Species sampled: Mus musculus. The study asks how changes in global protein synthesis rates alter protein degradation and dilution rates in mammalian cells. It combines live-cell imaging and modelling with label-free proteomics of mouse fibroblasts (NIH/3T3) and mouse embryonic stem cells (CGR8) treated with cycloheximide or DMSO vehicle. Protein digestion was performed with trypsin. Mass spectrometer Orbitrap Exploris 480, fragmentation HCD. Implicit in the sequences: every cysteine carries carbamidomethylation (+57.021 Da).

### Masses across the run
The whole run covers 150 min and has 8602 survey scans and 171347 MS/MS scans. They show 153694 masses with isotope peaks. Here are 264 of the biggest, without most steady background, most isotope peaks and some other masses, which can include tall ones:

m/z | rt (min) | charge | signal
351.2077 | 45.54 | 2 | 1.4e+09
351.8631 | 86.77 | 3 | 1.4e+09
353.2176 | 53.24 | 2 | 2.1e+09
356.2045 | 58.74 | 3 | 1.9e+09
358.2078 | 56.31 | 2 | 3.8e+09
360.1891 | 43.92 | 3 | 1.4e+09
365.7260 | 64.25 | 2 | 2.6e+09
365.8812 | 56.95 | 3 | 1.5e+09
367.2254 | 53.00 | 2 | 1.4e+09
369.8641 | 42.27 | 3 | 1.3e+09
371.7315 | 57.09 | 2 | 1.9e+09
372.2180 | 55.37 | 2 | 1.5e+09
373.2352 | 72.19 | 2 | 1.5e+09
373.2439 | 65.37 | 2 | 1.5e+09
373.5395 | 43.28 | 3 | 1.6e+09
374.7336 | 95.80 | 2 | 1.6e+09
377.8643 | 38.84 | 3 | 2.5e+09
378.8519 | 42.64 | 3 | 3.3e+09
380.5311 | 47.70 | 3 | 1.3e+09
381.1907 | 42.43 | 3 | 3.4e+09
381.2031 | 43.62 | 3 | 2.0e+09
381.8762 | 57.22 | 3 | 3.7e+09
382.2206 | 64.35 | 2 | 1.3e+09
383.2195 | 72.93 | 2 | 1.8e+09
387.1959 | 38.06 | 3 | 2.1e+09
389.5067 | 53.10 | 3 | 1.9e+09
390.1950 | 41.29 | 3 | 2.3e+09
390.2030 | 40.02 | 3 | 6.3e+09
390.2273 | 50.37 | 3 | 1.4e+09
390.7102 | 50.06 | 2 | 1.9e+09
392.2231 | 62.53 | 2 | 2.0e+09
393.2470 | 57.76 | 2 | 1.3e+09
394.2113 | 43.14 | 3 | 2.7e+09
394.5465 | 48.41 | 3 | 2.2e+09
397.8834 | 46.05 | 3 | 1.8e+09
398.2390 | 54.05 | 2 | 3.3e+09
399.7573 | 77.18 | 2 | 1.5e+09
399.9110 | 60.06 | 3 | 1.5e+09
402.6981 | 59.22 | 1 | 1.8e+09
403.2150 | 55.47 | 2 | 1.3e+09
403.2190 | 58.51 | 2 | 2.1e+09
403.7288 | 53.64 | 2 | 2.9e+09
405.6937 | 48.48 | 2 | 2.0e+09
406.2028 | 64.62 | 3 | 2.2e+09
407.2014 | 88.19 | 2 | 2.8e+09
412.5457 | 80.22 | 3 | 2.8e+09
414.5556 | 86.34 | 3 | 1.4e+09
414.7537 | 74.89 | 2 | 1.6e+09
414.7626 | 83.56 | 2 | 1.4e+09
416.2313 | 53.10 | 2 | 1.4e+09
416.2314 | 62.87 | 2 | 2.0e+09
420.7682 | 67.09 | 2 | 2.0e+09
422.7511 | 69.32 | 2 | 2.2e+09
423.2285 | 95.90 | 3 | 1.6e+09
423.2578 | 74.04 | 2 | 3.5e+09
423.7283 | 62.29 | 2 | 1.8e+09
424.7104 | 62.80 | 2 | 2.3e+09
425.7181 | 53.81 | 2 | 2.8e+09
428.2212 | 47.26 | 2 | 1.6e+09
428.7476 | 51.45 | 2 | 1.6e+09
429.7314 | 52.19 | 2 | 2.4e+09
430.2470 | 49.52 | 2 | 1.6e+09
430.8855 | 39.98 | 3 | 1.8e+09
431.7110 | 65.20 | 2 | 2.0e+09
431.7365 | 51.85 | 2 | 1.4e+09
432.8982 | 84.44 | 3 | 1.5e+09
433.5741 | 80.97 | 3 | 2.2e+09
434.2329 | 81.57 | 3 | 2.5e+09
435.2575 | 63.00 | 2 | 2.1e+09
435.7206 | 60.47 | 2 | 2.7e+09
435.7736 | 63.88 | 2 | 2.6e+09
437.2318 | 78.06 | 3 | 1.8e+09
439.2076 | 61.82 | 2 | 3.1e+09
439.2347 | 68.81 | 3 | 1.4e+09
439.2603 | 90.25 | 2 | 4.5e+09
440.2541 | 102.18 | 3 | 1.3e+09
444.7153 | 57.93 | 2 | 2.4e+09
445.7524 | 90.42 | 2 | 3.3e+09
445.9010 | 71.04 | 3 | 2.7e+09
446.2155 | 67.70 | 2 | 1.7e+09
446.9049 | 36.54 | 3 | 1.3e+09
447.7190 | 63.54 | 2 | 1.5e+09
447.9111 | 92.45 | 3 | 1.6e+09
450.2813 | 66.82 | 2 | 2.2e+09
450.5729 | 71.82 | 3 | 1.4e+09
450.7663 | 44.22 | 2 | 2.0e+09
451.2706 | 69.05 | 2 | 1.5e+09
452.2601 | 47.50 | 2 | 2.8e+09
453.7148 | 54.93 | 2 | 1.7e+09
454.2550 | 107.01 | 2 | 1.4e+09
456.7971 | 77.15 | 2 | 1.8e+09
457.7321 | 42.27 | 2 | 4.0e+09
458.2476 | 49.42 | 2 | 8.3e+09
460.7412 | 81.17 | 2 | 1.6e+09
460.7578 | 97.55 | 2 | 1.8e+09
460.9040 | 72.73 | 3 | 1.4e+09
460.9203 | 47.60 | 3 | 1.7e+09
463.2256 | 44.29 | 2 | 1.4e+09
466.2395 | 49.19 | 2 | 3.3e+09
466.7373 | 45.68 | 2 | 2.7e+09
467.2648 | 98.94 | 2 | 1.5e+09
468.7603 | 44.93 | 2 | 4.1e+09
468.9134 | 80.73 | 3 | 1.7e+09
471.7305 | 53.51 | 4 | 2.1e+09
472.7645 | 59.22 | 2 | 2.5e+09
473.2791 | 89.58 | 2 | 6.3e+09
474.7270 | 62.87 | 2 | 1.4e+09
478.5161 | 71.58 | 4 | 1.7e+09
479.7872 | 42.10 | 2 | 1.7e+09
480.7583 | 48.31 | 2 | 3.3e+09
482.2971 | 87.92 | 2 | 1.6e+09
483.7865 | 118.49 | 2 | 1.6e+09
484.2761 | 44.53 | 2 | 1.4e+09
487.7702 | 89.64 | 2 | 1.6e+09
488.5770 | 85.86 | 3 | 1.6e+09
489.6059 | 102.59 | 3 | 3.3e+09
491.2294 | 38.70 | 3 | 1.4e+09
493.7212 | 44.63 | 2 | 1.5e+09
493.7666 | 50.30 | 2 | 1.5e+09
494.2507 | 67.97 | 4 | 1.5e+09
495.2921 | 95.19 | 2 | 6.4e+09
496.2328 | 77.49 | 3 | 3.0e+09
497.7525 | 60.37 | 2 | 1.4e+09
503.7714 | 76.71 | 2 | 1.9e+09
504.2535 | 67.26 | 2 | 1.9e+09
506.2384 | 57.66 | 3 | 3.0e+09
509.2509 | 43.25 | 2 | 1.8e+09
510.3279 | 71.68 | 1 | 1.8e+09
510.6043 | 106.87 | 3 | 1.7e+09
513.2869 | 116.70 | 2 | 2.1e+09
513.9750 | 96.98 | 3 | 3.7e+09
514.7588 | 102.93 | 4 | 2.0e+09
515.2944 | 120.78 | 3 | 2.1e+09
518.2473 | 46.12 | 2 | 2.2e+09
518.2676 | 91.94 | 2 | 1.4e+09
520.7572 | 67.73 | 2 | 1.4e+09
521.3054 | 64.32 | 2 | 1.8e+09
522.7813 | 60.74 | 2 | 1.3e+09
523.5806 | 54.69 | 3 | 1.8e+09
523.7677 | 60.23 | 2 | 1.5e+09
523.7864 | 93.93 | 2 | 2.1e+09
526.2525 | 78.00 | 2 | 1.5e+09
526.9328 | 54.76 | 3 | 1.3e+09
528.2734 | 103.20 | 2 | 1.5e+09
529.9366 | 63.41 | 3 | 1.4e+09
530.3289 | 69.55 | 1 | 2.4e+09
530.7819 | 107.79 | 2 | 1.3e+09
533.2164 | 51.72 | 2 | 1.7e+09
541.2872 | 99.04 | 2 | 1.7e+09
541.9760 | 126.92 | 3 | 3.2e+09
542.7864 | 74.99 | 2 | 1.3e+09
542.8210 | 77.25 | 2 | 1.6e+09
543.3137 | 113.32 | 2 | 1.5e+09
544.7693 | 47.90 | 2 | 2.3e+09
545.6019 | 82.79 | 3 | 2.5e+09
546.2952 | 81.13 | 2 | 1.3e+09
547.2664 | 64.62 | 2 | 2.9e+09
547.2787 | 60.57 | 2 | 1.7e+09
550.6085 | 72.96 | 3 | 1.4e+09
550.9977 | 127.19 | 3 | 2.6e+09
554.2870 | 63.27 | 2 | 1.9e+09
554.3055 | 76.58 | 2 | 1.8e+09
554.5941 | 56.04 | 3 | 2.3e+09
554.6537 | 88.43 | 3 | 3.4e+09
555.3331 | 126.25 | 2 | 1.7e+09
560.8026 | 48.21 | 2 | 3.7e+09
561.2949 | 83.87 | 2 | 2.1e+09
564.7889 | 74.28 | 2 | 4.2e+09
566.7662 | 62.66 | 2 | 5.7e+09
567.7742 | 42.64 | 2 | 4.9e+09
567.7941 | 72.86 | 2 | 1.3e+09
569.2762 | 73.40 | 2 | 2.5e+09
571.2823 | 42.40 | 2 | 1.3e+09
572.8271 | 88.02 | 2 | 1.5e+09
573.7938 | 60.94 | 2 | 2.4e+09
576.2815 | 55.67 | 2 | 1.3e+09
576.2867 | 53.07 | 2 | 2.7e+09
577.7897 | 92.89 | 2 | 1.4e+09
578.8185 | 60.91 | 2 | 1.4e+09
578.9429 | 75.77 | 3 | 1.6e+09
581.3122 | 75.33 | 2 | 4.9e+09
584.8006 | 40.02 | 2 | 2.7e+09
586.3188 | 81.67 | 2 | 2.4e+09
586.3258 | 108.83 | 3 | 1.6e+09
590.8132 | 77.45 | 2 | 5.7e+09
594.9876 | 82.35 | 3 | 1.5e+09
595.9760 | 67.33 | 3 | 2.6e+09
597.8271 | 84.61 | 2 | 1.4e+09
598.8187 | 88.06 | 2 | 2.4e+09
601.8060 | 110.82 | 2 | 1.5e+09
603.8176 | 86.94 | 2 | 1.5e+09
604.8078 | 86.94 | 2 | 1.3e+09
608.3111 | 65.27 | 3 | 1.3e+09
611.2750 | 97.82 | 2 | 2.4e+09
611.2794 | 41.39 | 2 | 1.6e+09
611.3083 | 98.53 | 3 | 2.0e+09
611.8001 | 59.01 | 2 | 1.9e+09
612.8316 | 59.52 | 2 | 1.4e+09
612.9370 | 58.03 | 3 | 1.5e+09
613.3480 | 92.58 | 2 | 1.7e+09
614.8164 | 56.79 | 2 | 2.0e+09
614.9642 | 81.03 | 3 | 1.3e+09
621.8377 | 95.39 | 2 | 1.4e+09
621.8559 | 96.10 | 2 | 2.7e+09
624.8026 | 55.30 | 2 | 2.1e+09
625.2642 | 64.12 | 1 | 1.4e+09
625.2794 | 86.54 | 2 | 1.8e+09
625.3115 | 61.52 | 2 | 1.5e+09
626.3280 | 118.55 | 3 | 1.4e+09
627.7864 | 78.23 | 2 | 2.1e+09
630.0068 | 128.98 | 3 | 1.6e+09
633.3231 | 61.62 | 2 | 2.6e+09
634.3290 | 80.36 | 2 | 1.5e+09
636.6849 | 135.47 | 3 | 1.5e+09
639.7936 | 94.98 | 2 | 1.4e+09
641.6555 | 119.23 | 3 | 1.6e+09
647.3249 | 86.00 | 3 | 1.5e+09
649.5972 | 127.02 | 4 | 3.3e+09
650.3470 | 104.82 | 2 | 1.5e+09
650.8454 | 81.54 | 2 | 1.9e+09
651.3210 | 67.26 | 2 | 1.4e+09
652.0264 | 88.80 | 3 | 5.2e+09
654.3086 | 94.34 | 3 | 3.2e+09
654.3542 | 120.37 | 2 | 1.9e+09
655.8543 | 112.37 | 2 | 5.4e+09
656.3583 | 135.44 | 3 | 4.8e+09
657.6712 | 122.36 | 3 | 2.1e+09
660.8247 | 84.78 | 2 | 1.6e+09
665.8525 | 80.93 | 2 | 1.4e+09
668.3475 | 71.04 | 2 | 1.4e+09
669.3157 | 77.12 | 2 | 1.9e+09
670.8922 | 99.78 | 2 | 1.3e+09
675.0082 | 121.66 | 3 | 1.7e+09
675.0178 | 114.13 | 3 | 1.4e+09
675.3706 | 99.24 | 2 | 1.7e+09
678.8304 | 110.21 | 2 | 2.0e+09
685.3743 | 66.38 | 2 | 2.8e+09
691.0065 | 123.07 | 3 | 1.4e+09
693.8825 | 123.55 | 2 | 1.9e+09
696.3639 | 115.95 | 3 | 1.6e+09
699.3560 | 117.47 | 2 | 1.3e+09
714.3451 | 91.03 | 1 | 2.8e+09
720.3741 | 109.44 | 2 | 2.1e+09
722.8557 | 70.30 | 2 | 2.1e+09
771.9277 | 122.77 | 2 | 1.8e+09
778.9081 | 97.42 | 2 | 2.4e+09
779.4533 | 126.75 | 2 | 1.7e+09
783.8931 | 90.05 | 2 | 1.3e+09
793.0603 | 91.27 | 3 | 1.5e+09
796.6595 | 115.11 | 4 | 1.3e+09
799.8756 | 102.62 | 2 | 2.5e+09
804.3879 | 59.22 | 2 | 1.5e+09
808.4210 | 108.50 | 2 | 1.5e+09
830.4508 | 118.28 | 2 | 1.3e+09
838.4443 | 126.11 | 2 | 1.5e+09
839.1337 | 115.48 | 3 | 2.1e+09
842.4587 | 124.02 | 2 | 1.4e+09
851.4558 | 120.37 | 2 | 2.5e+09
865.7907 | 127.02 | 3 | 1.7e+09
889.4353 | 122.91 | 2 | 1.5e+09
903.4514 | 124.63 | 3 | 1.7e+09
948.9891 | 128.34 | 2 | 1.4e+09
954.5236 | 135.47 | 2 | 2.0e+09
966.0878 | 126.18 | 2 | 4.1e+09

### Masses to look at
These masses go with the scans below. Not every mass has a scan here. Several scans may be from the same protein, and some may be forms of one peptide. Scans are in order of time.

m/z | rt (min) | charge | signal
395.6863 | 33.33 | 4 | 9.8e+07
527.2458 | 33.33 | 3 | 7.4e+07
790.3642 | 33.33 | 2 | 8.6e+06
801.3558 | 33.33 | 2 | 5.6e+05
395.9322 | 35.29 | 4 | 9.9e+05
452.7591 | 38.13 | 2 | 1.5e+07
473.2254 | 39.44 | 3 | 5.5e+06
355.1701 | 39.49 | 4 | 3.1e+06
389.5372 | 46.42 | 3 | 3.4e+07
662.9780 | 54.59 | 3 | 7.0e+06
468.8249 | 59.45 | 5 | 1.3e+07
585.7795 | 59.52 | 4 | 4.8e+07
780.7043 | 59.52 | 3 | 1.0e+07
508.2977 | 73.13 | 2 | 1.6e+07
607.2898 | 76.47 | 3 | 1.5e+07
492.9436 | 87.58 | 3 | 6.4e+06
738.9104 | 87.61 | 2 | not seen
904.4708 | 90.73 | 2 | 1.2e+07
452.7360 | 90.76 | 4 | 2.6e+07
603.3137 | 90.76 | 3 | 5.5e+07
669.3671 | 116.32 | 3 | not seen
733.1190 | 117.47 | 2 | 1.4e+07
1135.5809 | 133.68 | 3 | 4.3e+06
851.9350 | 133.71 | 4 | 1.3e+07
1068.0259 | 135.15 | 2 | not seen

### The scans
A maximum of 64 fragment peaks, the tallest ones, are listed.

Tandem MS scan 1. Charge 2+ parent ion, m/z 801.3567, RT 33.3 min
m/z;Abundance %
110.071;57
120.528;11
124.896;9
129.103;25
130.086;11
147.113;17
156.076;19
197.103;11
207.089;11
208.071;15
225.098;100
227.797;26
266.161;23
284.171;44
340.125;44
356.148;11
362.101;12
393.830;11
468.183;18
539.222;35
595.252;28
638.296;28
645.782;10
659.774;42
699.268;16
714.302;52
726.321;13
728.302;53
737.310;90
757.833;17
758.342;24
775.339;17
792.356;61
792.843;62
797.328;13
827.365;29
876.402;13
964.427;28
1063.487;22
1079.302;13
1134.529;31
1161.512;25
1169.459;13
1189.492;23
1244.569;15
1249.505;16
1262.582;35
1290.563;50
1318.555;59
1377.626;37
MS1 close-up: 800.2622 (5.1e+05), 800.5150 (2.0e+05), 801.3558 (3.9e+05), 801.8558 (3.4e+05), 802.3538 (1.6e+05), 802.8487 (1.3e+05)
Annotated peaks: nothing assigned
Suggested sequence: no confident match

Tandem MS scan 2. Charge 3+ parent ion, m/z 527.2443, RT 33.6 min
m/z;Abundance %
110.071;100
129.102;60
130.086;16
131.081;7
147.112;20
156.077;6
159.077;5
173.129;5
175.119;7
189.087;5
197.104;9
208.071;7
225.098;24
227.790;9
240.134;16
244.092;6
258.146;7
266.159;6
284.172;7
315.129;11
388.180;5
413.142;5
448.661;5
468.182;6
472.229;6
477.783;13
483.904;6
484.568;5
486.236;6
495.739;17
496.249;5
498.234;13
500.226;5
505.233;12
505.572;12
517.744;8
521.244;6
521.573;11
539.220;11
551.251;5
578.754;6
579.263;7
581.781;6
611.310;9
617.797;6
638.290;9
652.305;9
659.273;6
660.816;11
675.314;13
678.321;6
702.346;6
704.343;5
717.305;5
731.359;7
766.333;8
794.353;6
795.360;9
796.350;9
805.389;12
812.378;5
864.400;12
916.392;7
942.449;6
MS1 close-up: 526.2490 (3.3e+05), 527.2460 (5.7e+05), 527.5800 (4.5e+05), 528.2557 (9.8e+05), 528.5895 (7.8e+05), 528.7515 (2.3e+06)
Annotated peaks: {"147.112": "y1 +K", "284.172": "y2 +H", "704.343": "y5 +YQE", "805.389": "y6 +T", "942.449": "y7 +H", "678.321": "y11++", "498.234": "y12+++ +H", "225.098": "b2 +SH", "468.182": "b4 +DQ", "539.220": "b5 +A", "638.290": "b6 +V", "388.180": "b7++ +H", "717.305": "b12++", "129.102": "y1-H2O", "130.086": "y1-NH3", "266.159": "y2-H2O", "197.104": "a2", "521.244": "precursor-H2O+++", "521.573": "precursor-NH3+++", "315.129": "int DQA", "110.071": "immonium H"}
Suggested sequence: SHDQAVHTYQEHK [99%]
Protein: Leukotriene A-4 hydrolase (Lta4h, P24527)

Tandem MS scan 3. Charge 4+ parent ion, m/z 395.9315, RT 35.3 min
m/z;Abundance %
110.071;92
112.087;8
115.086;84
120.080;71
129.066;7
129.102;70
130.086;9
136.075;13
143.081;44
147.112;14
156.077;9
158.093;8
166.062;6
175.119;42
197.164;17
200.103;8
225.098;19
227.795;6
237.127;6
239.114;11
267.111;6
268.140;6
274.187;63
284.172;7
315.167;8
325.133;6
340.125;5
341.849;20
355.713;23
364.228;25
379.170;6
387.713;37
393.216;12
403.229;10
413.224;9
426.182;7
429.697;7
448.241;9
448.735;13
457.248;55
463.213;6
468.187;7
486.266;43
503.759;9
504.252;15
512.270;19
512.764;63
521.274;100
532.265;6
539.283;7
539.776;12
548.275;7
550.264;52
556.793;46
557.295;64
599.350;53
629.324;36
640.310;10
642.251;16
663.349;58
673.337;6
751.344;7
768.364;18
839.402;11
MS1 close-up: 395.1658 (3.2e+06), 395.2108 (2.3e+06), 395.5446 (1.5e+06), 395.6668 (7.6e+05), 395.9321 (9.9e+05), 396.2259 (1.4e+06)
Annotated peaks: nothing assigned
Suggested sequence: no confident match

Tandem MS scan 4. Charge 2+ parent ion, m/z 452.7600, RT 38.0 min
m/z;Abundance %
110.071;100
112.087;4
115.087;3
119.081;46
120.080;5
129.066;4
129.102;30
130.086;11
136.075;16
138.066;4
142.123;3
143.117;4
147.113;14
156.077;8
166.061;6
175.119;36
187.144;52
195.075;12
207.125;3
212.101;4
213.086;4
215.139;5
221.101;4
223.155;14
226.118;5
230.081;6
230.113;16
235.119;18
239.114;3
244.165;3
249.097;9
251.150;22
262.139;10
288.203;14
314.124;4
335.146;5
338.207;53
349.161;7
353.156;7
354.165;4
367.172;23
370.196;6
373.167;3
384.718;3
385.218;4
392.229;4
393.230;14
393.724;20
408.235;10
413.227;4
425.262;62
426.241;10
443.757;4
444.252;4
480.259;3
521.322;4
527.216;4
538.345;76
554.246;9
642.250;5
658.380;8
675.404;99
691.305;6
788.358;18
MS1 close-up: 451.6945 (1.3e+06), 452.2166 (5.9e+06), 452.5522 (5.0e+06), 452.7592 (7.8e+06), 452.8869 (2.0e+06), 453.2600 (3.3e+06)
Annotated peaks: {"175.119": "y1 +R", "288.203": "y2 +L", "425.262": "y3 +H", "538.345": "y4 +L", "675.404": "y5 +H", "338.207": "y5++", "230.113": "b2 +TQ", "367.172": "b3 +H", "480.259": "b4 +L", "408.235": "y3-NH3", "521.322": "y4-NH3", "658.380": "y5-NH3", "393.724": "y6-NH3++", "212.101": "b2-H2O", "213.086": "b2-NH3", "349.161": "b3-H2O", "443.757": "precursor-H2O++", "223.155": "int HL-CO", "251.150": "int HL", "110.071": "immonium H", "112.087": "immonium R-NH3"}
Suggested sequence: TQHLHLR [99%]
Protein: Leukotriene A-4 hydrolase (Lta4h, P24527)

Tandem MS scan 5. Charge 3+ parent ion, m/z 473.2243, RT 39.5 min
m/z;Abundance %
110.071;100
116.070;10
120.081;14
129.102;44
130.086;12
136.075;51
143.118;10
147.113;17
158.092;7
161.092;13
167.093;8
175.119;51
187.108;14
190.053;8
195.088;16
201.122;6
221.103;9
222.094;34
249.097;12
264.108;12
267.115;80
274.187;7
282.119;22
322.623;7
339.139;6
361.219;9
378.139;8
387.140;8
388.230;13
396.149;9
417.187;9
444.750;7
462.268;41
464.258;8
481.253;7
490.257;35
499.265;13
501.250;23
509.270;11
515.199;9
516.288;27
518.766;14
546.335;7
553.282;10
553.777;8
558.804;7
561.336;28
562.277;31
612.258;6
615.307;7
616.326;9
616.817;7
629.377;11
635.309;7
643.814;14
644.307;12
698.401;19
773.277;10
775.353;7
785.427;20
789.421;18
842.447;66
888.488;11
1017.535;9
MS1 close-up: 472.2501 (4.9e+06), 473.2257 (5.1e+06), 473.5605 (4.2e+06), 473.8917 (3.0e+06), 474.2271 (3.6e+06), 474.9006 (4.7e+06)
Annotated peaks: {"175.119": "y1 +R", "274.187": "y2 +V", "361.219": "y3 +S", "462.268": "y4 +T", "561.336": "y5 +V", "698.401": "y6 +H", "785.427": "y7 +S", "842.447": "y8 +G", "490.257": "y9++ +H", "518.766": "y10++ +G", "643.814": "y12++ +YS", "158.092": "y1-NH3", "481.253": "y9-H2O++", "553.282": "y11-H2O++", "267.115": "a2", "167.093": "int GH-CO", "187.108": "int SV", "195.088": "int GH", "201.122": "int VT", "264.108": "int SGH-H2O", "282.119": "int SGH", "339.139": "int SGHG", "110.071": "immonium H", "136.075": "immonium Y"}
Suggested sequence: MYSGHGSHVTSVR [99%]
Protein: Echinoderm microtubule-associated protein-like 3 (Eml3, Q8VC03)

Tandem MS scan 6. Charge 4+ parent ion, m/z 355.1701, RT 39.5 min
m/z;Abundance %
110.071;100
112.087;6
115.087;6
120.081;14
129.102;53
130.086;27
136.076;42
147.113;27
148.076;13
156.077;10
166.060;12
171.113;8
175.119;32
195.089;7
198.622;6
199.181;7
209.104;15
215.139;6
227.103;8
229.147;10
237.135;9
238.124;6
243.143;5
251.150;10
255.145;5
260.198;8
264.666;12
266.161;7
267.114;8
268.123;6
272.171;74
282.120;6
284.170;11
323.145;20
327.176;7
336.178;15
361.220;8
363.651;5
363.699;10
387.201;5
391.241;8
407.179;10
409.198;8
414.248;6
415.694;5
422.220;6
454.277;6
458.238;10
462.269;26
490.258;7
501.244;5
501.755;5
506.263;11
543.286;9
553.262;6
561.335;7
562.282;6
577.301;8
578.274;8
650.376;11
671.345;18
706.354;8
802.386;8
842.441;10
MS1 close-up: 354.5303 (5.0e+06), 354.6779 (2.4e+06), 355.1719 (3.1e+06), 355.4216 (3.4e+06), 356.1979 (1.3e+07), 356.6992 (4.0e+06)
The same neutral mass as scan 5, in a different charge state and at about the same time. Recurring here: that scan's y1, y3, y4, y5, y8 and y9++.
Annotated peaks: {"175.119": "y1 +R", "361.220": "y3 +SV", "462.269": "y4 +T", "561.335": "y5 +V", "842.441": "y8 +GSH", "490.258": "y9++ +H", "327.176": "y9+++", "562.282": "y11++ +SG", "272.171": "y5-H2O++", "267.114": "a2", "282.120": "int SGH", "110.071": "immonium H", "112.087": "immonium R-NH3", "136.076": "immonium Y"}
Suggested sequence: MYSGHGSHVTSVR [99%]
Protein: Echinoderm microtubule-associated protein-like 3 (Eml3, Q8VC03)
Likely co-fragmented peptide: RKEAADMLK, 3+, precursor 354.53. Ions: y1 147.113, y2 260.198, b3 414.248, y4 506.263, y5 577.301, b6 671.345, b7 802.386

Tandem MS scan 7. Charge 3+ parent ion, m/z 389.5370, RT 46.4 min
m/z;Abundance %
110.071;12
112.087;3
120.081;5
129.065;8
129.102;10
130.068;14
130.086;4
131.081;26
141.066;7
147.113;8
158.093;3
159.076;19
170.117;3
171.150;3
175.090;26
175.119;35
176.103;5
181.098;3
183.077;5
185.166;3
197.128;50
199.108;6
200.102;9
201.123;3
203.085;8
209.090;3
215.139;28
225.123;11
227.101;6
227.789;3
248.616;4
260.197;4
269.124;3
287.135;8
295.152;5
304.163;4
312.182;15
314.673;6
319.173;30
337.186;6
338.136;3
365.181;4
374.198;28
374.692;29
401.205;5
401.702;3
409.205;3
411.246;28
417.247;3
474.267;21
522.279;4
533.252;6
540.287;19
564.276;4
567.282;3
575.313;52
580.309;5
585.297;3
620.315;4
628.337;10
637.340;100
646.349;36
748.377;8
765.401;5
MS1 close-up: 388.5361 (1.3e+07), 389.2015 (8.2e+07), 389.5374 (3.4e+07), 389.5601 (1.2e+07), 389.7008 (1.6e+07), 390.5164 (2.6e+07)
Annotated peaks: {"175.119": "y1 +R", "312.182": "y2 +H", "411.246": "y3 +V", "540.287": "y4 +E", "637.340": "y5 +P", "319.173": "y5++", "765.401": "y6 +Q", "401.205": "b4", "158.093": "y1-NH3", "295.152": "y2-NH3", "522.279": "y4-H2O", "620.315": "y5-NH3", "748.377": "y6-NH3", "374.198": "y6-H2O++", "374.692": "y6-NH3++", "225.123": "b2-H2O", "215.139": "a2", "131.081": "int SA-CO", "141.066": "int SA-H2O", "159.076": "int SA", "199.108": "int PE-CO", "200.102": "int AQ", "201.123": "int LS", "209.090": "int PE-H2O", "227.101": "int PE", "269.124": "int SAQ-H2O", "287.135": "int SAQ", "110.071": "immonium H", "112.087": "immonium R-NH3"}
Suggested sequence: ELSAQPEVHR isolated at M+1 [90%]

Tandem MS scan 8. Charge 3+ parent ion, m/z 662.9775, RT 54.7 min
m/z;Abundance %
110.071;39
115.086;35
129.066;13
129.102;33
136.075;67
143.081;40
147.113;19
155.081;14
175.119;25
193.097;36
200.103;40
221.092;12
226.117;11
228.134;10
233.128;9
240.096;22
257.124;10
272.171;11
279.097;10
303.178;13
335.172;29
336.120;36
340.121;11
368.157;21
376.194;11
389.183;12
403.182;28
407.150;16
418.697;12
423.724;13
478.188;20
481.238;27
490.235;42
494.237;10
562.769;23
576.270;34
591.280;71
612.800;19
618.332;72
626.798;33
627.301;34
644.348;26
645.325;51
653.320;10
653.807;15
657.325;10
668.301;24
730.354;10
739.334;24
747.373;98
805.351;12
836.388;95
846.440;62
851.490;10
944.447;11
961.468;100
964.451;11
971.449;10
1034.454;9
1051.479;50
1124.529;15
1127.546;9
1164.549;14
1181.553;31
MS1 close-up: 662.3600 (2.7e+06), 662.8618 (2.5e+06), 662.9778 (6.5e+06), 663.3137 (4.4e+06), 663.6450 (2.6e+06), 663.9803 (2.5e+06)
Annotated peaks: {"175.119": "y1 +R", "303.178": "y2 +Q", "576.270": "y5 +GSE", "739.334": "y6 +Y", "836.388": "y7 +P", "418.697": "y7++", "964.451": "y8 +Q", "1051.479": "y9 +S", "1164.549": "y10 +I", "257.124": "b2 +QQ", "1034.454": "y9-NH3", "240.096": "b2-NH3", "368.157": "b3-NH3", "668.301": "b6-H2O", "805.351": "b7-H2O", "403.182": "b7-H2O++", "389.183": "int QPY", "110.071": "immonium H", "136.075": "immonium Y"}
Suggested sequence: QQQVSDHISQPYGSEQR [99%]
Protein: Interleukin-6 receptor subunit beta (Il6st, Q00560)

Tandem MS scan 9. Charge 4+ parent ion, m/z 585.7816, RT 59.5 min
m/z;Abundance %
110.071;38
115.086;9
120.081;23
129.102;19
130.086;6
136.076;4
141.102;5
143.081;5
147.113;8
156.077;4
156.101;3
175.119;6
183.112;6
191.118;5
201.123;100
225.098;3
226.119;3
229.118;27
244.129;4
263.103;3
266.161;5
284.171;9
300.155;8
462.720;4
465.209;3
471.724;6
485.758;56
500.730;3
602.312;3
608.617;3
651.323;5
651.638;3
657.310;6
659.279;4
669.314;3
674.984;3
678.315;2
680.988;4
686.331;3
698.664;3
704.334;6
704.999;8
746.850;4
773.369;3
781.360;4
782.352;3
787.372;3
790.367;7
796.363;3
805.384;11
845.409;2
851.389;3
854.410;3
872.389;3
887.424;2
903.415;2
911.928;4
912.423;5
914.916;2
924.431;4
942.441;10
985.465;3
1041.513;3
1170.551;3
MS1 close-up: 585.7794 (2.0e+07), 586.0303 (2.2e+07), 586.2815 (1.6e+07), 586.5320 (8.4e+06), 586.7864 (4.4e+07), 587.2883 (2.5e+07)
Against scan 2, this peptide measures about 760.39 Da heavier. Recurring here: scan 2's y1, y2, y5, y6, y7 and y11++. Shifted by that mass: scan 2's b2 to 985.465 (b9 here).
Annotated peaks: {"147.113": "y1 +K", "284.171": "y2 +H", "704.334": "y5 +YQE", "805.384": "y6 +T", "942.441": "y7 +H", "471.724": "y7++", "1041.513": "y8 +V", "678.315": "y11++ +DQA", "746.850": "y12++ +H", "790.367": "y13++ +S", "854.410": "y14++ +K", "911.928": "y15++ +D", "657.310": "y16+++ +F", "680.988": "y17+++ +A", "229.118": "b2 +DL", "300.155": "b3 +A", "985.465": "b9", "129.102": "y1-H2O", "130.086": "y1-NH3", "266.161": "y2-H2O", "686.331": "y5-H2O", "787.372": "y6-H2O", "924.431": "y7-H2O", "462.720": "y7-H2O++", "669.314": "y11-H2O++", "781.360": "y13-H2O++", "845.409": "y14-H2O++", "903.415": "y15-NH3++", "201.123": "a2", "1170.551": "precursor++", "115.086": "int AA-CO", "143.081": "int AA", "225.098": "int SH", "244.129": "int DK", "263.103": "int FD", "110.071": "immonium H", "120.081": "immonium F", "136.076": "immonium Y", "912.423": "y15++ isotope"}
Suggested sequence: DLAAFDKSHDQAVHTYQEHK [99%]
Protein: Leukotriene A-4 hydrolase (Lta4h, P24527)

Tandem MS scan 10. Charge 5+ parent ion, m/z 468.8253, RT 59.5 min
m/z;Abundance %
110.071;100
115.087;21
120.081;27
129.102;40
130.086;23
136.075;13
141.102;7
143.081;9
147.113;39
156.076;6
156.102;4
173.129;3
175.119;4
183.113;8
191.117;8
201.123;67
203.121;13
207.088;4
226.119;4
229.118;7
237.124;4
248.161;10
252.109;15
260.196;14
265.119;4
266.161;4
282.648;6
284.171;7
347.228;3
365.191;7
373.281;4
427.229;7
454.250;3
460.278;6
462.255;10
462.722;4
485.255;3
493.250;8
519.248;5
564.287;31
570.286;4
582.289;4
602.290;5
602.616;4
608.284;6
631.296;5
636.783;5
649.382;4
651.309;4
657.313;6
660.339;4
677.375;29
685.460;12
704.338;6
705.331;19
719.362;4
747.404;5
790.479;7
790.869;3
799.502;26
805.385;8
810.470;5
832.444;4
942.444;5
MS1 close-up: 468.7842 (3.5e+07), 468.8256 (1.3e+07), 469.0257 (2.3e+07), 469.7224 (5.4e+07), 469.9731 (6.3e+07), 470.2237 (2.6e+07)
The same neutral mass as scan 9, in a different charge state and at about the same time. Shared peaks include scan 9's b2, y1, y2, y5, y6, y7 and y16+++.
Annotated peaks: {"147.113": "y1 +K", "284.171": "y2 +H", "704.338": "y5 +YQE", "805.385": "y6 +T", "942.444": "y7 +H", "608.284": "y15+++", "657.313": "y16+++ +F", "229.118": "b2 +DL", "493.250": "b9++", "129.102": "y1-H2O", "130.086": "y1-NH3", "266.161": "y2-H2O", "462.722": "y7-H2O++", "201.123": "a2", "115.087": "int AA-CO", "143.081": "int AA", "237.124": "int TY-CO", "265.119": "int TY", "110.071": "immonium H", "120.081": "immonium F", "136.075": "immonium Y"}
Suggested sequence: DLAAFDKSHDQAVHTYQEHK [90%]
Protein: Leukotriene A-4 hydrolase (Lta4h, P24527)
Likely co-fragmented peptide: HNIQALLK, 2+, precursor 468.78. Ions: b2 252.109, y2 260.196, b3 365.191, y3 373.281, b5 564.287, b6 677.375, y6 685.460, y7 799.502

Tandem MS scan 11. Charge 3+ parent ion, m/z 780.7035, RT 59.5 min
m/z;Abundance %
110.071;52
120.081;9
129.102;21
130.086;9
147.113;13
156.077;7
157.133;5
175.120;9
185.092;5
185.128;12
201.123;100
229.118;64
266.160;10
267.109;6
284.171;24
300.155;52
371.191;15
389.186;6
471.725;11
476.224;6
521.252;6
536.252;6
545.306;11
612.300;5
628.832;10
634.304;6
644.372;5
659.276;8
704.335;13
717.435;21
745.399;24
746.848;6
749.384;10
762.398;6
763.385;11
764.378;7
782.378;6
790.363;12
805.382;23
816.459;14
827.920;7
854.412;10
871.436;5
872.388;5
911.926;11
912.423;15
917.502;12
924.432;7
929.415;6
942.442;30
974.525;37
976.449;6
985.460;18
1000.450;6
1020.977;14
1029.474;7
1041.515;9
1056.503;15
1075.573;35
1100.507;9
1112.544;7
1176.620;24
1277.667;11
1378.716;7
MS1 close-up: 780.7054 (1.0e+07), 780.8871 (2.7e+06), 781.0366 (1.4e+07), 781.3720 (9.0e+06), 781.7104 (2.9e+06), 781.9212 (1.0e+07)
Same neutral mass as scan 10, at another charge and at about the same time. The peaks in common include scan 10's b2, y1, y2, y5, y6 and y7.
Annotated peaks: {"147.113": "y1 +K", "284.171": "y2 +H", "704.335": "y5 +YQE", "805.382": "y6 +T", "942.442": "y7 +H", "471.725": "y7++", "1041.515": "y8 +V", "1112.544": "y9 +A", "746.848": "y12++ +HDQ", "790.363": "y13++ +S", "854.412": "y14++ +K", "911.926": "y15++ +D", "1020.977": "y17++ +AF", "1056.503": "y18++ +A", "229.118": "b2 +DL", "300.155": "b3 +A", "371.191": "b4 +A", "1100.507": "b10", "129.102": "y1-H2O", "130.086": "y1-NH3", "266.160": "y2-H2O", "924.432": "y7-H2O", "976.449": "y16-H2O++", "201.123": "a2", "157.133": "int LA-CO", "185.128": "int LA", "267.109": "int EH", "110.071": "immonium H", "120.081": "immonium F", "912.423": "y15++ isotope"}
Suggested sequence: DLAAFDKSHDQAVHTYQEHK [99%]
Protein: Leukotriene A-4 hydrolase (Lta4h, P24527)

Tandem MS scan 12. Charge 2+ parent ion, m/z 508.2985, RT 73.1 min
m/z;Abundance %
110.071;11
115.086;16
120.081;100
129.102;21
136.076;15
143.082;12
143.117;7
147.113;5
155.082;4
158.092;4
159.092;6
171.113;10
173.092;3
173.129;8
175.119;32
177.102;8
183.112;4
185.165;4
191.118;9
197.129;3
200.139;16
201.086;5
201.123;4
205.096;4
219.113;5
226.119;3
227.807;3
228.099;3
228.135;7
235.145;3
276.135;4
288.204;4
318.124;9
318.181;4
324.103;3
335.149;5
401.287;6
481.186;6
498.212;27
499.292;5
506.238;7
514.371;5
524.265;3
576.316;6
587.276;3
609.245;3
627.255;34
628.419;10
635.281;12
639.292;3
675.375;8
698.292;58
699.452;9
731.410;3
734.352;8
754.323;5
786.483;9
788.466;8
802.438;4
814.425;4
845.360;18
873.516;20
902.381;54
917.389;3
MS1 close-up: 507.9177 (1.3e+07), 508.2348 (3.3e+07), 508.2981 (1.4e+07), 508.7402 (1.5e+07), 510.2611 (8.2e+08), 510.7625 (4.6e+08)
Annotated peaks: {"175.119": "y1 +R", "288.204": "y2 +L", "401.287": "y3 +L", "514.371": "y4 +L", "628.419": "y5 +N", "699.452": "y6 +A", "786.483": "y7 +S", "873.516": "y8 +S", "143.082": "b2 +AA", "158.092": "y1-NH3", "115.086": "a2", "499.292": "precursor-H2O++"}
Suggested sequence: AASSANLLLR [99%]
Protein: Echinoderm microtubule-associated protein-like 3 (Eml3, Q8VC03)
Likely co-fragmented peptide: LGFAEYCR, 2+, precursor 508.24. Ions: b2 171.113, b3 318.181, y2 335.149, y3 498.212, y4 627.255, y5 698.292, y6 845.360, y7 902.381

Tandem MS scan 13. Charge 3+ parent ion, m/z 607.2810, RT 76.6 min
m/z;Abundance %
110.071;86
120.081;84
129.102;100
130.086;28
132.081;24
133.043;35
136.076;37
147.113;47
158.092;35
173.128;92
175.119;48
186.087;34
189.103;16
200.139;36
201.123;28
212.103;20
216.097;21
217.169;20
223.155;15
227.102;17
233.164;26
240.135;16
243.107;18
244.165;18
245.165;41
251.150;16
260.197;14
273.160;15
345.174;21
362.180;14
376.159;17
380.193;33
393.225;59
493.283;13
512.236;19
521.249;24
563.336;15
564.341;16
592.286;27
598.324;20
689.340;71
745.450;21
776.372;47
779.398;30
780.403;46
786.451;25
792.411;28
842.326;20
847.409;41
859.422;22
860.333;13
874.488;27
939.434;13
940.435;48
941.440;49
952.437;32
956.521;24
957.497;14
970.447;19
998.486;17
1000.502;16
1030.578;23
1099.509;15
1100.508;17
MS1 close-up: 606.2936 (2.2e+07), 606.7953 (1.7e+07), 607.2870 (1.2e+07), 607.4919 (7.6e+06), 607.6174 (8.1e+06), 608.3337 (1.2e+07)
Annotated peaks: {"175.119": "y1 +R", "521.249": "y4 +SVC", "592.286": "y5 +A", "689.340": "y6 +P", "345.174": "y6++", "776.372": "y7 +S", "847.409": "y8 +A", "227.102": "b2 +PE", "512.236": "b5 +VAD", "158.092": "y1-NH3", "133.043": "immonium C(cam)"}
Suggested sequence: PEVADTCSLASPASVCR [99%]
Protein: Leukotriene A-4 hydrolase (Lta4h, P24527)

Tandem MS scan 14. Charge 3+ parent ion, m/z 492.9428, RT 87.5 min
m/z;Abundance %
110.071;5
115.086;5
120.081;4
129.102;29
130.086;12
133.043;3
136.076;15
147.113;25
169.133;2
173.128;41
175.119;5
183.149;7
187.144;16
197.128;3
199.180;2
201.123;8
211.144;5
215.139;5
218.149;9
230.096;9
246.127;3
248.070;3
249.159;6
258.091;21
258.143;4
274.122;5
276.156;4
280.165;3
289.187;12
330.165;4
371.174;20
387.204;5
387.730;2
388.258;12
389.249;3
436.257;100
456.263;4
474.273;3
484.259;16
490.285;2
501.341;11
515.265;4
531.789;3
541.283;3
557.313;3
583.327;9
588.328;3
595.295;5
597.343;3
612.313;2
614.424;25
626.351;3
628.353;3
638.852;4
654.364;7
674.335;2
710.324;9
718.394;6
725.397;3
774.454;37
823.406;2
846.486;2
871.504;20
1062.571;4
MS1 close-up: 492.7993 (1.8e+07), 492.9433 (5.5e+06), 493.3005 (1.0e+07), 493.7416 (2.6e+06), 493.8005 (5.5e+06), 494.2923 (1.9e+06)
Annotated peaks: {"147.113": "y1 +K", "276.156": "y2 +E", "490.285": "y4 +TI", "718.394": "y6 +DL", "846.486": "y7 +K", "474.273": "y8++ +T", "1062.571": "y9 +D", "531.789": "y9++", "588.328": "y10++ +L", "638.852": "y11++ +T", "201.123": "b2 +SL", "129.102": "y1-H2O", "130.086": "y1-NH3", "258.143": "y2-H2O", "173.128": "a2"}
Suggested sequence: SLTLDTKDLTIEK [99%]
Protein: Leukotriene A-4 hydrolase (Lta4h, P24527)
Likely co-fragmented peptide: IPCLIVAAK, 2+, precursor 492.80. Ions: b2 211.144, y2 218.149, y3 289.187, b3 371.174, y4 388.258, b4 484.259, y5 501.341, b5 597.343, y6 614.424, y7 774.454, y8 871.504

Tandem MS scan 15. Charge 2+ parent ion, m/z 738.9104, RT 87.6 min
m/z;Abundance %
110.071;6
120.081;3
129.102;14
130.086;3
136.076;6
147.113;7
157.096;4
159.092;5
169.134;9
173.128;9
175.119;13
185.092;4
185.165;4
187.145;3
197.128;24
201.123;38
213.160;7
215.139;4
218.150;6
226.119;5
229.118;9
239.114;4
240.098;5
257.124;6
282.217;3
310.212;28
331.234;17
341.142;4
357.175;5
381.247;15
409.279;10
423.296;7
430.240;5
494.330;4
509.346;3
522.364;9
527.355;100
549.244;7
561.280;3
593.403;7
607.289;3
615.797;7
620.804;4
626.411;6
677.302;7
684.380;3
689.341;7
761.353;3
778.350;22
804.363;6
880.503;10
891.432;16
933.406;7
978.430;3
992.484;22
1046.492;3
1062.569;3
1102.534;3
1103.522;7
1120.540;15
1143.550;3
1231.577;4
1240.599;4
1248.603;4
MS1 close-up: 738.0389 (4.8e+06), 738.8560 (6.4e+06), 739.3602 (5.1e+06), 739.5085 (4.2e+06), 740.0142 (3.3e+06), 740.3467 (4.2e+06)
The same neutral mass as scan 14, in a different charge state and at about the same time. The peaks in common include that scan's b2, y1 and y9.
Annotated peaks: {"147.113": "y1 +K", "1062.569": "y9", "201.123": "b2 +SL", "129.102": "y1-H2O", "130.086": "y1-NH3", "173.128": "a2"}
Suggested sequence: SLTLDTKDLTIEK [90%]
Protein: Leukotriene A-4 hydrolase (Lta4h, P24527)
Likely co-fragmented peptide: DIQQTLTQNMER, 2+, precursor 738.86. Ions: y1 175.119, b2 229.118, b3 357.175, y4 549.244, y5 677.302, y6 778.350, y7 891.432, y8 992.484, y9 1120.540, y10 1248.603

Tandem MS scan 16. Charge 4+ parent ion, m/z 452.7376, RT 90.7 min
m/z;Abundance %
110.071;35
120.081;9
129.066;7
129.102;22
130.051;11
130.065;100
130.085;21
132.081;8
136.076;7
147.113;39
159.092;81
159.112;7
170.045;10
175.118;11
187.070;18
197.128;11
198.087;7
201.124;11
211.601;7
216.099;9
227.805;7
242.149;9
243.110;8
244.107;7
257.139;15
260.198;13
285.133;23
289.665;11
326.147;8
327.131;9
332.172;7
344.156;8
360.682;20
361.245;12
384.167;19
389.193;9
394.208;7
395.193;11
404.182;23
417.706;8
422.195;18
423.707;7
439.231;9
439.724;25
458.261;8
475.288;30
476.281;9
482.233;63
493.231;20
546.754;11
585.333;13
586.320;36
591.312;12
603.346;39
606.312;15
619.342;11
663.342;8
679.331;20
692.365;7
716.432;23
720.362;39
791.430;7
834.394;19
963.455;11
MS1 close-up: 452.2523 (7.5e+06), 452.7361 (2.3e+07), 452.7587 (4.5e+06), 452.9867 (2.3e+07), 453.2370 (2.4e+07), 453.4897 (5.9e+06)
Annotated peaks: {"147.113": "y1 +K", "260.198": "y2 +I", "361.245": "y3 +T", "475.288": "y4 +N", "603.346": "y5 +Q", "716.432": "y6 +L", "285.133": "b2 +HF", "422.195": "b3 +H", "211.601": "b3++", "493.231": "b4 +A", "606.312": "b5 +L", "663.342": "b6 +G", "332.172": "b6++", "720.362": "b7 +G", "360.682": "b7++", "963.455": "b9 +WG", "482.233": "b9++", "546.754": "b10++ +E", "129.102": "y1-H2O", "130.085": "y1-NH3", "458.261": "y4-NH3", "585.333": "y5-H2O", "586.320": "y5-NH3", "404.182": "b3-H2O", "257.139": "a2", "692.365": "a7", "187.070": "int GE", "198.087": "int NT-H2O", "216.099": "int NT", "242.149": "int LQ", "243.110": "int QN", "244.107": "int GW", "326.147": "int QNT-H2O", "344.156": "int QNT", "110.071": "immonium H", "120.081": "immonium F", "159.092": "immonium W"}
Suggested sequence: HFHALGGWGELQNTIK [99%]
Protein: Leukotriene A-4 hydrolase (Lta4h, P24527)

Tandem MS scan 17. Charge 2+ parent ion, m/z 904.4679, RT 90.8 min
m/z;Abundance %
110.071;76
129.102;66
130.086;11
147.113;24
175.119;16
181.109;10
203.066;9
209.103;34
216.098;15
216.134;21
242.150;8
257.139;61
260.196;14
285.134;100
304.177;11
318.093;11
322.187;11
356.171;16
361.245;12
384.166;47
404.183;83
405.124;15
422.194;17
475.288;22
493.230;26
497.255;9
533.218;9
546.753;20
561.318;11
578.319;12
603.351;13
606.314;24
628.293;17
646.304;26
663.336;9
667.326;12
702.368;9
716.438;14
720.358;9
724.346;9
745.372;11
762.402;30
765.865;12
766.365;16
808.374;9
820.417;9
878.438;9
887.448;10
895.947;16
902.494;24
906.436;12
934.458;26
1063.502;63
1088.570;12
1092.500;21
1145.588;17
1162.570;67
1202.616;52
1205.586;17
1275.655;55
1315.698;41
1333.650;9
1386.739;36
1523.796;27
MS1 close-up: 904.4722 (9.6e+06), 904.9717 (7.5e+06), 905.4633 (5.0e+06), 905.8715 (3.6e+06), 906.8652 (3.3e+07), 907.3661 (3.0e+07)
Same neutral mass as scan 16, at another charge and at about the same time. The peaks in common include that scan's b6, b7, b10++, y1, y2, y3, y4 and y5.
Annotated peaks: {"147.113": "y1 +K", "260.196": "y2 +I", "361.245": "y3 +T", "475.288": "y4 +N", "603.351": "y5 +Q", "902.494": "y8 +GEL", "1088.570": "y9 +W", "1145.588": "y10 +G", "1202.616": "y11 +G", "1315.698": "y12 +L", "1386.739": "y13 +A", "1523.796": "y14 +H", "762.402": "y14++", "285.134": "b2 +HF", "422.194": "b3 +H", "493.230": "b4 +A", "606.314": "b5 +L", "663.336": "b6 +G", "720.358": "b7 +G", "906.436": "b8 +W", "1092.500": "b10 +GE", "546.753": "b10++", "1205.586": "b11 +L", "1333.650": "b12 +Q", "667.326": "b12++", "724.346": "b13++ +N", "129.102": "y1-H2O", "130.086": "y1-NH3", "404.183": "b3-H2O", "765.865": "b14-H2O++", "257.139": "a2", "578.319": "a5", "878.438": "a8", "895.947": "precursor-NH3++", "181.109": "int HA-CO", "209.103": "int HA", "216.098": "int NT", "242.150": "int LQ", "322.187": "int HAL", "356.171": "int FHA", "110.071": "immonium H", "766.365": "b14-H2O++ isotope"}
Suggested sequence: HFHALGGWGELQNTIK [99%]
Protein: Leukotriene A-4 hydrolase (Lta4h, P24527)

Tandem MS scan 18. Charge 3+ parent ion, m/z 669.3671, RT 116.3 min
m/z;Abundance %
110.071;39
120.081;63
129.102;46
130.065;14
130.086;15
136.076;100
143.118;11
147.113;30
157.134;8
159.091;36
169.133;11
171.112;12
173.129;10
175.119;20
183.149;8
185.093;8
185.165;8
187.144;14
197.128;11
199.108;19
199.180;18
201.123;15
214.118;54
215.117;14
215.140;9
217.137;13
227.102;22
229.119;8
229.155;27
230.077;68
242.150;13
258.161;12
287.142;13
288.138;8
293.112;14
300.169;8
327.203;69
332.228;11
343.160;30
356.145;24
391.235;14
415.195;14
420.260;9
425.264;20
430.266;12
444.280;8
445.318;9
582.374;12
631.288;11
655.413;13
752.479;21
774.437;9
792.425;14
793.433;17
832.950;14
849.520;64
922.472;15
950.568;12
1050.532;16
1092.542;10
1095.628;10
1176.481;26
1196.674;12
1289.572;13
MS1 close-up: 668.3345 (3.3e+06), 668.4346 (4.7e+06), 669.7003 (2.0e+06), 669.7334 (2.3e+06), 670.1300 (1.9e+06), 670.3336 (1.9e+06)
Annotated peaks: {"147.113": "y1 +K", "430.266": "y4 +PVS", "655.413": "y6 +PK", "849.520": "y8 +PP", "425.264": "y8++", "950.568": "y9 +T", "230.077": "b2 +DN", "343.160": "b3 +L", "129.102": "y1-H2O", "130.086": "y1-NH3", "415.195": "int WVE", "420.260": "int PPPK", "159.091": "immonium W"}
Suggested sequence: DNLLWVEWTPPPKPVSK [90%]
Protein: Interleukin-6 receptor subunit beta (Il6st, Q00560)

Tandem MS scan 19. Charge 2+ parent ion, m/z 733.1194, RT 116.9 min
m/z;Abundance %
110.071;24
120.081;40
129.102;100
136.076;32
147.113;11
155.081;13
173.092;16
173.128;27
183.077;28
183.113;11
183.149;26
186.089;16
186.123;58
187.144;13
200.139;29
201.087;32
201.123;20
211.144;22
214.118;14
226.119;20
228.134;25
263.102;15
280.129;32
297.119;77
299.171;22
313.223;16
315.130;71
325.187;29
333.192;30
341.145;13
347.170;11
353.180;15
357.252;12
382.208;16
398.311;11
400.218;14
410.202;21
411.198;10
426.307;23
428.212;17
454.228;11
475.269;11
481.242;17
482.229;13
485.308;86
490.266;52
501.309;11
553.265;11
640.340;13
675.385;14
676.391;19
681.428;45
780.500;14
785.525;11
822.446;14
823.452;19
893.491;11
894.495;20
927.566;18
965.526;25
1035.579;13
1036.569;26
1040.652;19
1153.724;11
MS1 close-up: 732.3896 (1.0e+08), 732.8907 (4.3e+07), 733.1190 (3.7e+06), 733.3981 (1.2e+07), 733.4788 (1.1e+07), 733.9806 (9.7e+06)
Annotated peaks: nothing assigned
Suggested sequence: none found
Some peaks fit a peptide that may have been co-isolated: KAIIIFVPVPQLK, 2+, precursor 733.48. Ions: y1 147.113, b2 200.139, b3 313.223, b4 426.307, y4 485.308, y6 681.428, y7 780.500, b7 785.525, y8 927.566, y9 1040.652

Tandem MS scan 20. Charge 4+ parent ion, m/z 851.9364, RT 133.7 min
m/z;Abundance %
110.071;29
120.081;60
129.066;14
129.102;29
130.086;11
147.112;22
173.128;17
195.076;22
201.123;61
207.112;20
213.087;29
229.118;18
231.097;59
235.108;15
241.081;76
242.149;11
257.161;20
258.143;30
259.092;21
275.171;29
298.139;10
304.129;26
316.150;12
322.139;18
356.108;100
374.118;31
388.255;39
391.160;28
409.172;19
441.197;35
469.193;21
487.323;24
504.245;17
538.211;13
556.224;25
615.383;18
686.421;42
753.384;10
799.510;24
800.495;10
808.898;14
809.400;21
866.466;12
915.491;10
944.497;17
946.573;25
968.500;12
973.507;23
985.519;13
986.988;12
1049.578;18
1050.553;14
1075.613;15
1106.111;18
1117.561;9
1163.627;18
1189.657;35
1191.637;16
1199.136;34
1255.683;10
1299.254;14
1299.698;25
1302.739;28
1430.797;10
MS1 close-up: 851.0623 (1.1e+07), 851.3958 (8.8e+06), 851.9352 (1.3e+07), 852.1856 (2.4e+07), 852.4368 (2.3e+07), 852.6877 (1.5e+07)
Annotated peaks: {"147.112": "y1 +K", "275.171": "y2 +Q", "388.255": "y3 +L", "487.323": "y4 +V", "615.383": "y5 +Q", "686.421": "y6 +A", "799.510": "y7 +L", "946.573": "y8 +F", "1075.613": "y9 +E", "1189.657": "y10 +N", "1302.739": "y11 +L", "1430.797": "y12 +Q", "985.519": "y17++", "1106.111": "y19++ +LK", "1163.627": "y20++ +D", "1199.136": "y21++ +A", "1255.683": "y22++ +I", "866.466": "y23+++ +S", "915.491": "y24+++ +F", "944.497": "y25+++ +S", "973.507": "y26+++ +S", "259.092": "b2 +EE", "374.118": "b3 +D", "129.102": "y1-H2O", "130.086": "y1-NH3", "257.161": "y2-H2O", "258.143": "y2-NH3", "241.081": "b2-H2O", "356.108": "b3-H2O", "469.193": "b4-H2O", "556.224": "b5-H2O", "231.097": "a2", "173.128": "int LS-CO", "201.123": "int LS", "207.112": "int SF-CO", "229.118": "int DL", "235.108": "int SF", "242.149": "int QL", "298.139": "int DLS-H2O", "304.129": "int SSF-H2O", "316.150": "int DLS", "322.139": "int SSF", "391.160": "int NEF", "409.172": "int SSFS", "504.245": "int LNEF", "110.071": "immonium H", "120.081": "immonium F"}
Suggested sequence: EEDLSSFSIADLKDLSSHQLNEFLAQVLQK [99%]
Protein: Leukotriene A-4 hydrolase (Lta4h, P24527)

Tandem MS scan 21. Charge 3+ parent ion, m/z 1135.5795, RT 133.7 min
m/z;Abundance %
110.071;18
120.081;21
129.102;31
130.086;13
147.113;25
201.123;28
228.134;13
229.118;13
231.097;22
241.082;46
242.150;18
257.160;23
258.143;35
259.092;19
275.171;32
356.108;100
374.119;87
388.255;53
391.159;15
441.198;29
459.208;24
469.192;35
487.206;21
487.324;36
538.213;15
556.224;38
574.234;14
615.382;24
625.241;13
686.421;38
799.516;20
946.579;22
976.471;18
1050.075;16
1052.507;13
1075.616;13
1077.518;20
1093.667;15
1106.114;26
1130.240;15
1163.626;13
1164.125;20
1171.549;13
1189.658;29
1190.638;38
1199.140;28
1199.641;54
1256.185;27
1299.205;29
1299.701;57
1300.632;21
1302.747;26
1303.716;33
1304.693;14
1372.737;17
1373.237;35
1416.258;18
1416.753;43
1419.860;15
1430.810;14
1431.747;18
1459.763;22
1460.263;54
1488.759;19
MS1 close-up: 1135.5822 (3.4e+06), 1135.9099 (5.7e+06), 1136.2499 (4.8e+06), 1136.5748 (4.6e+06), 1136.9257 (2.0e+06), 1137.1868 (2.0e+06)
Same neutral mass as scan 20, at another charge and at about the same time. Shared peaks include scan 20's y8, y9, y10, y11, y12, y19++, y20++ and y21++.
Annotated peaks: {"147.113": "y1 +K", "275.171": "y2 +Q", "388.255": "y3 +L", "487.324": "y4 +V", "615.382": "y5 +Q", "686.421": "y6 +A", "799.516": "y7 +L", "946.579": "y8 +F", "1075.616": "y9 +E", "1189.658": "y10 +N", "1302.747": "y11 +L", "1430.810": "y12 +Q", "1106.114": "y19++", "1163.626": "y20++ +D", "1199.140": "y21++ +A", "1299.205": "y23++ +SI", "1372.737": "y24++ +F", "1416.258": "y25++ +S", "1459.763": "y26++ +S", "259.092": "b2 +EE", "374.119": "b3 +D", "487.206": "b4 +L", "574.234": "b5 +S", "129.102": "y1-H2O", "130.086": "y1-NH3", "257.160": "y2-H2O", "258.143": "y2-NH3", "1190.638": "y21-NH3++", "241.082": "b2-H2O", "356.108": "b3-H2O", "469.192": "b4-H2O", "556.224": "b5-H2O", "231.097": "a2", "459.208": "a4", "201.123": "int LS", "228.134": "int LN", "229.118": "int DL", "242.150": "int QL", "391.159": "int NEF", "110.071": "immonium H", "120.081": "immonium F", "1164.125": "y20++ isotope", "1199.641": "y21++ isotope", "1299.701": "y23++ isotope", "1373.237": "y24++ isotope", "1416.753": "y25++ isotope", "1460.263": "y26++ isotope"}
Suggested sequence: EEDLSSFSIADLKDLSSHQLNEFLAQVLQK [99%]
Protein: Leukotriene A-4 hydrolase (Lta4h, P24527)

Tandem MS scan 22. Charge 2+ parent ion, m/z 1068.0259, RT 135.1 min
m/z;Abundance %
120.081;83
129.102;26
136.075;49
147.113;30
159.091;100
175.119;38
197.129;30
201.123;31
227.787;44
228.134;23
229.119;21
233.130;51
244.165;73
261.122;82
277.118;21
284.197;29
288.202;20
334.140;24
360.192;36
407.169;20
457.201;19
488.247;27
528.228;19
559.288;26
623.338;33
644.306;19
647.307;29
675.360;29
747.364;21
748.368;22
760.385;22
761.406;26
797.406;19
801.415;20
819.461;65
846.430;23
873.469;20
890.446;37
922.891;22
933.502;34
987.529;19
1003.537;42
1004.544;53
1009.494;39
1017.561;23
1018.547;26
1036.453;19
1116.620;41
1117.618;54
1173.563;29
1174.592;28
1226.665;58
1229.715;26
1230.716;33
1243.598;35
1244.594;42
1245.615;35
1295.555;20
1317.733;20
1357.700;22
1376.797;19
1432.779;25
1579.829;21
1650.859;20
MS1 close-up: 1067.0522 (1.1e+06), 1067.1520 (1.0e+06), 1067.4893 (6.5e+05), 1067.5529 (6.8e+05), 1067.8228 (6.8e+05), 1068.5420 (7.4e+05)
Annotated peaks: {"147.113": "y1 +K", "244.165": "y2 +P", "761.406": "y7", "890.446": "y8 +E", "1003.537": "y9 +I", "1116.620": "y10 +L", "1229.715": "y11 +L", "1376.797": "y12 +F", "229.119": "b2 +VE", "1245.615": "b11", "129.102": "y1-H2O", "1009.494": "y18-H2O++", "201.123": "a2", "334.140": "int GEF", "120.081": "immonium F", "1117.618": "y10 isotope", "1230.716": "y11 isotope"}
Suggested sequence: VEDNDGEFLLIEAADFLPK [99%]
Protein: Protein ecdysoneless homolog (Ecd, Q9CS74)

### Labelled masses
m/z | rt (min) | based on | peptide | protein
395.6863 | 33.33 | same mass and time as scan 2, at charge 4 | SHDQAVHTYQEHK | Lta4h
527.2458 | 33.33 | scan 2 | SHDQAVHTYQEHK | Lta4h
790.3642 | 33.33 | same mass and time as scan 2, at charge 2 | SHDQAVHTYQEHK | Lta4h
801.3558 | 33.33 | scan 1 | unknown | -
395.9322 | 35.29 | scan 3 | unknown | -
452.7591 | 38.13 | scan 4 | TQHLHLR | Lta4h
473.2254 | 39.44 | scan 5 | MYSGHGSHVTSVR | Eml3
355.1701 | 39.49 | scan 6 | MYSGHGSHVTSVR | Eml3
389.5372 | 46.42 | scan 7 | ELSAQPEVHR isolated at M+1 | -
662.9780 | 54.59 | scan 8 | QQQVSDHISQPYGSEQR | Il6st
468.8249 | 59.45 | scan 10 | DLAAFDKSHDQAVHTYQEHK | Lta4h
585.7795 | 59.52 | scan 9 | DLAAFDKSHDQAVHTYQEHK | Lta4h
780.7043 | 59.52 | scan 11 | DLAAFDKSHDQAVHTYQEHK | Lta4h
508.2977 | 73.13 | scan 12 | AASSANLLLR | Eml3
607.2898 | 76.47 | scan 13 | PEVADTCSLASPASVCR | Lta4h
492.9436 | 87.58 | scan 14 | SLTLDTKDLTIEK | Lta4h
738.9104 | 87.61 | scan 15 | SLTLDTKDLTIEK | Lta4h
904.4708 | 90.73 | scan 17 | HFHALGGWGELQNTIK | Lta4h
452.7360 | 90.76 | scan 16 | HFHALGGWGELQNTIK | Lta4h
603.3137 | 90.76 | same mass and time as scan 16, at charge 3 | HFHALGGWGELQNTIK | Lta4h
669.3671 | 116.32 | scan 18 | DNLLWVEWTPPPKPVSK | Il6st
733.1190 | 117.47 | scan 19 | unknown | -
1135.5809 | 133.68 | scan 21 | EEDLSSFSIADLKDLSSHQLNEFLAQVLQK | Lta4h
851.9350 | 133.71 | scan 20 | EEDLSSFSIADLKDLSSHQLNEFLAQVLQK | Lta4h
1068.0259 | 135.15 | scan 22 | VEDNDGEFLLIEAADFLPK | Ecd

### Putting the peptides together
- Scans 2, 4, 9, 10, 11, 13, 14, 15, 16, 17, 20 and 21: 7 peptides of Leukotriene A-4 hydrolase (Lta4h, P24527). These scans cover residues 2-25, 52-64, 340-355, 481-510 and 574-593 of its 611 residues.
- Scans 5, 6 and 12: 2 peptides of Echinoderm microtubule-associated protein-like 3 (Eml3, Q8VC03). These scans cover residues 175-184 and 835-847 of its 897 residues.
- Scans 8 and 18: 2 peptides of Interleukin-6 receptor subunit beta (Il6st, Q00560). These scans cover residues 434-450 and 848-864 of its 917 residues.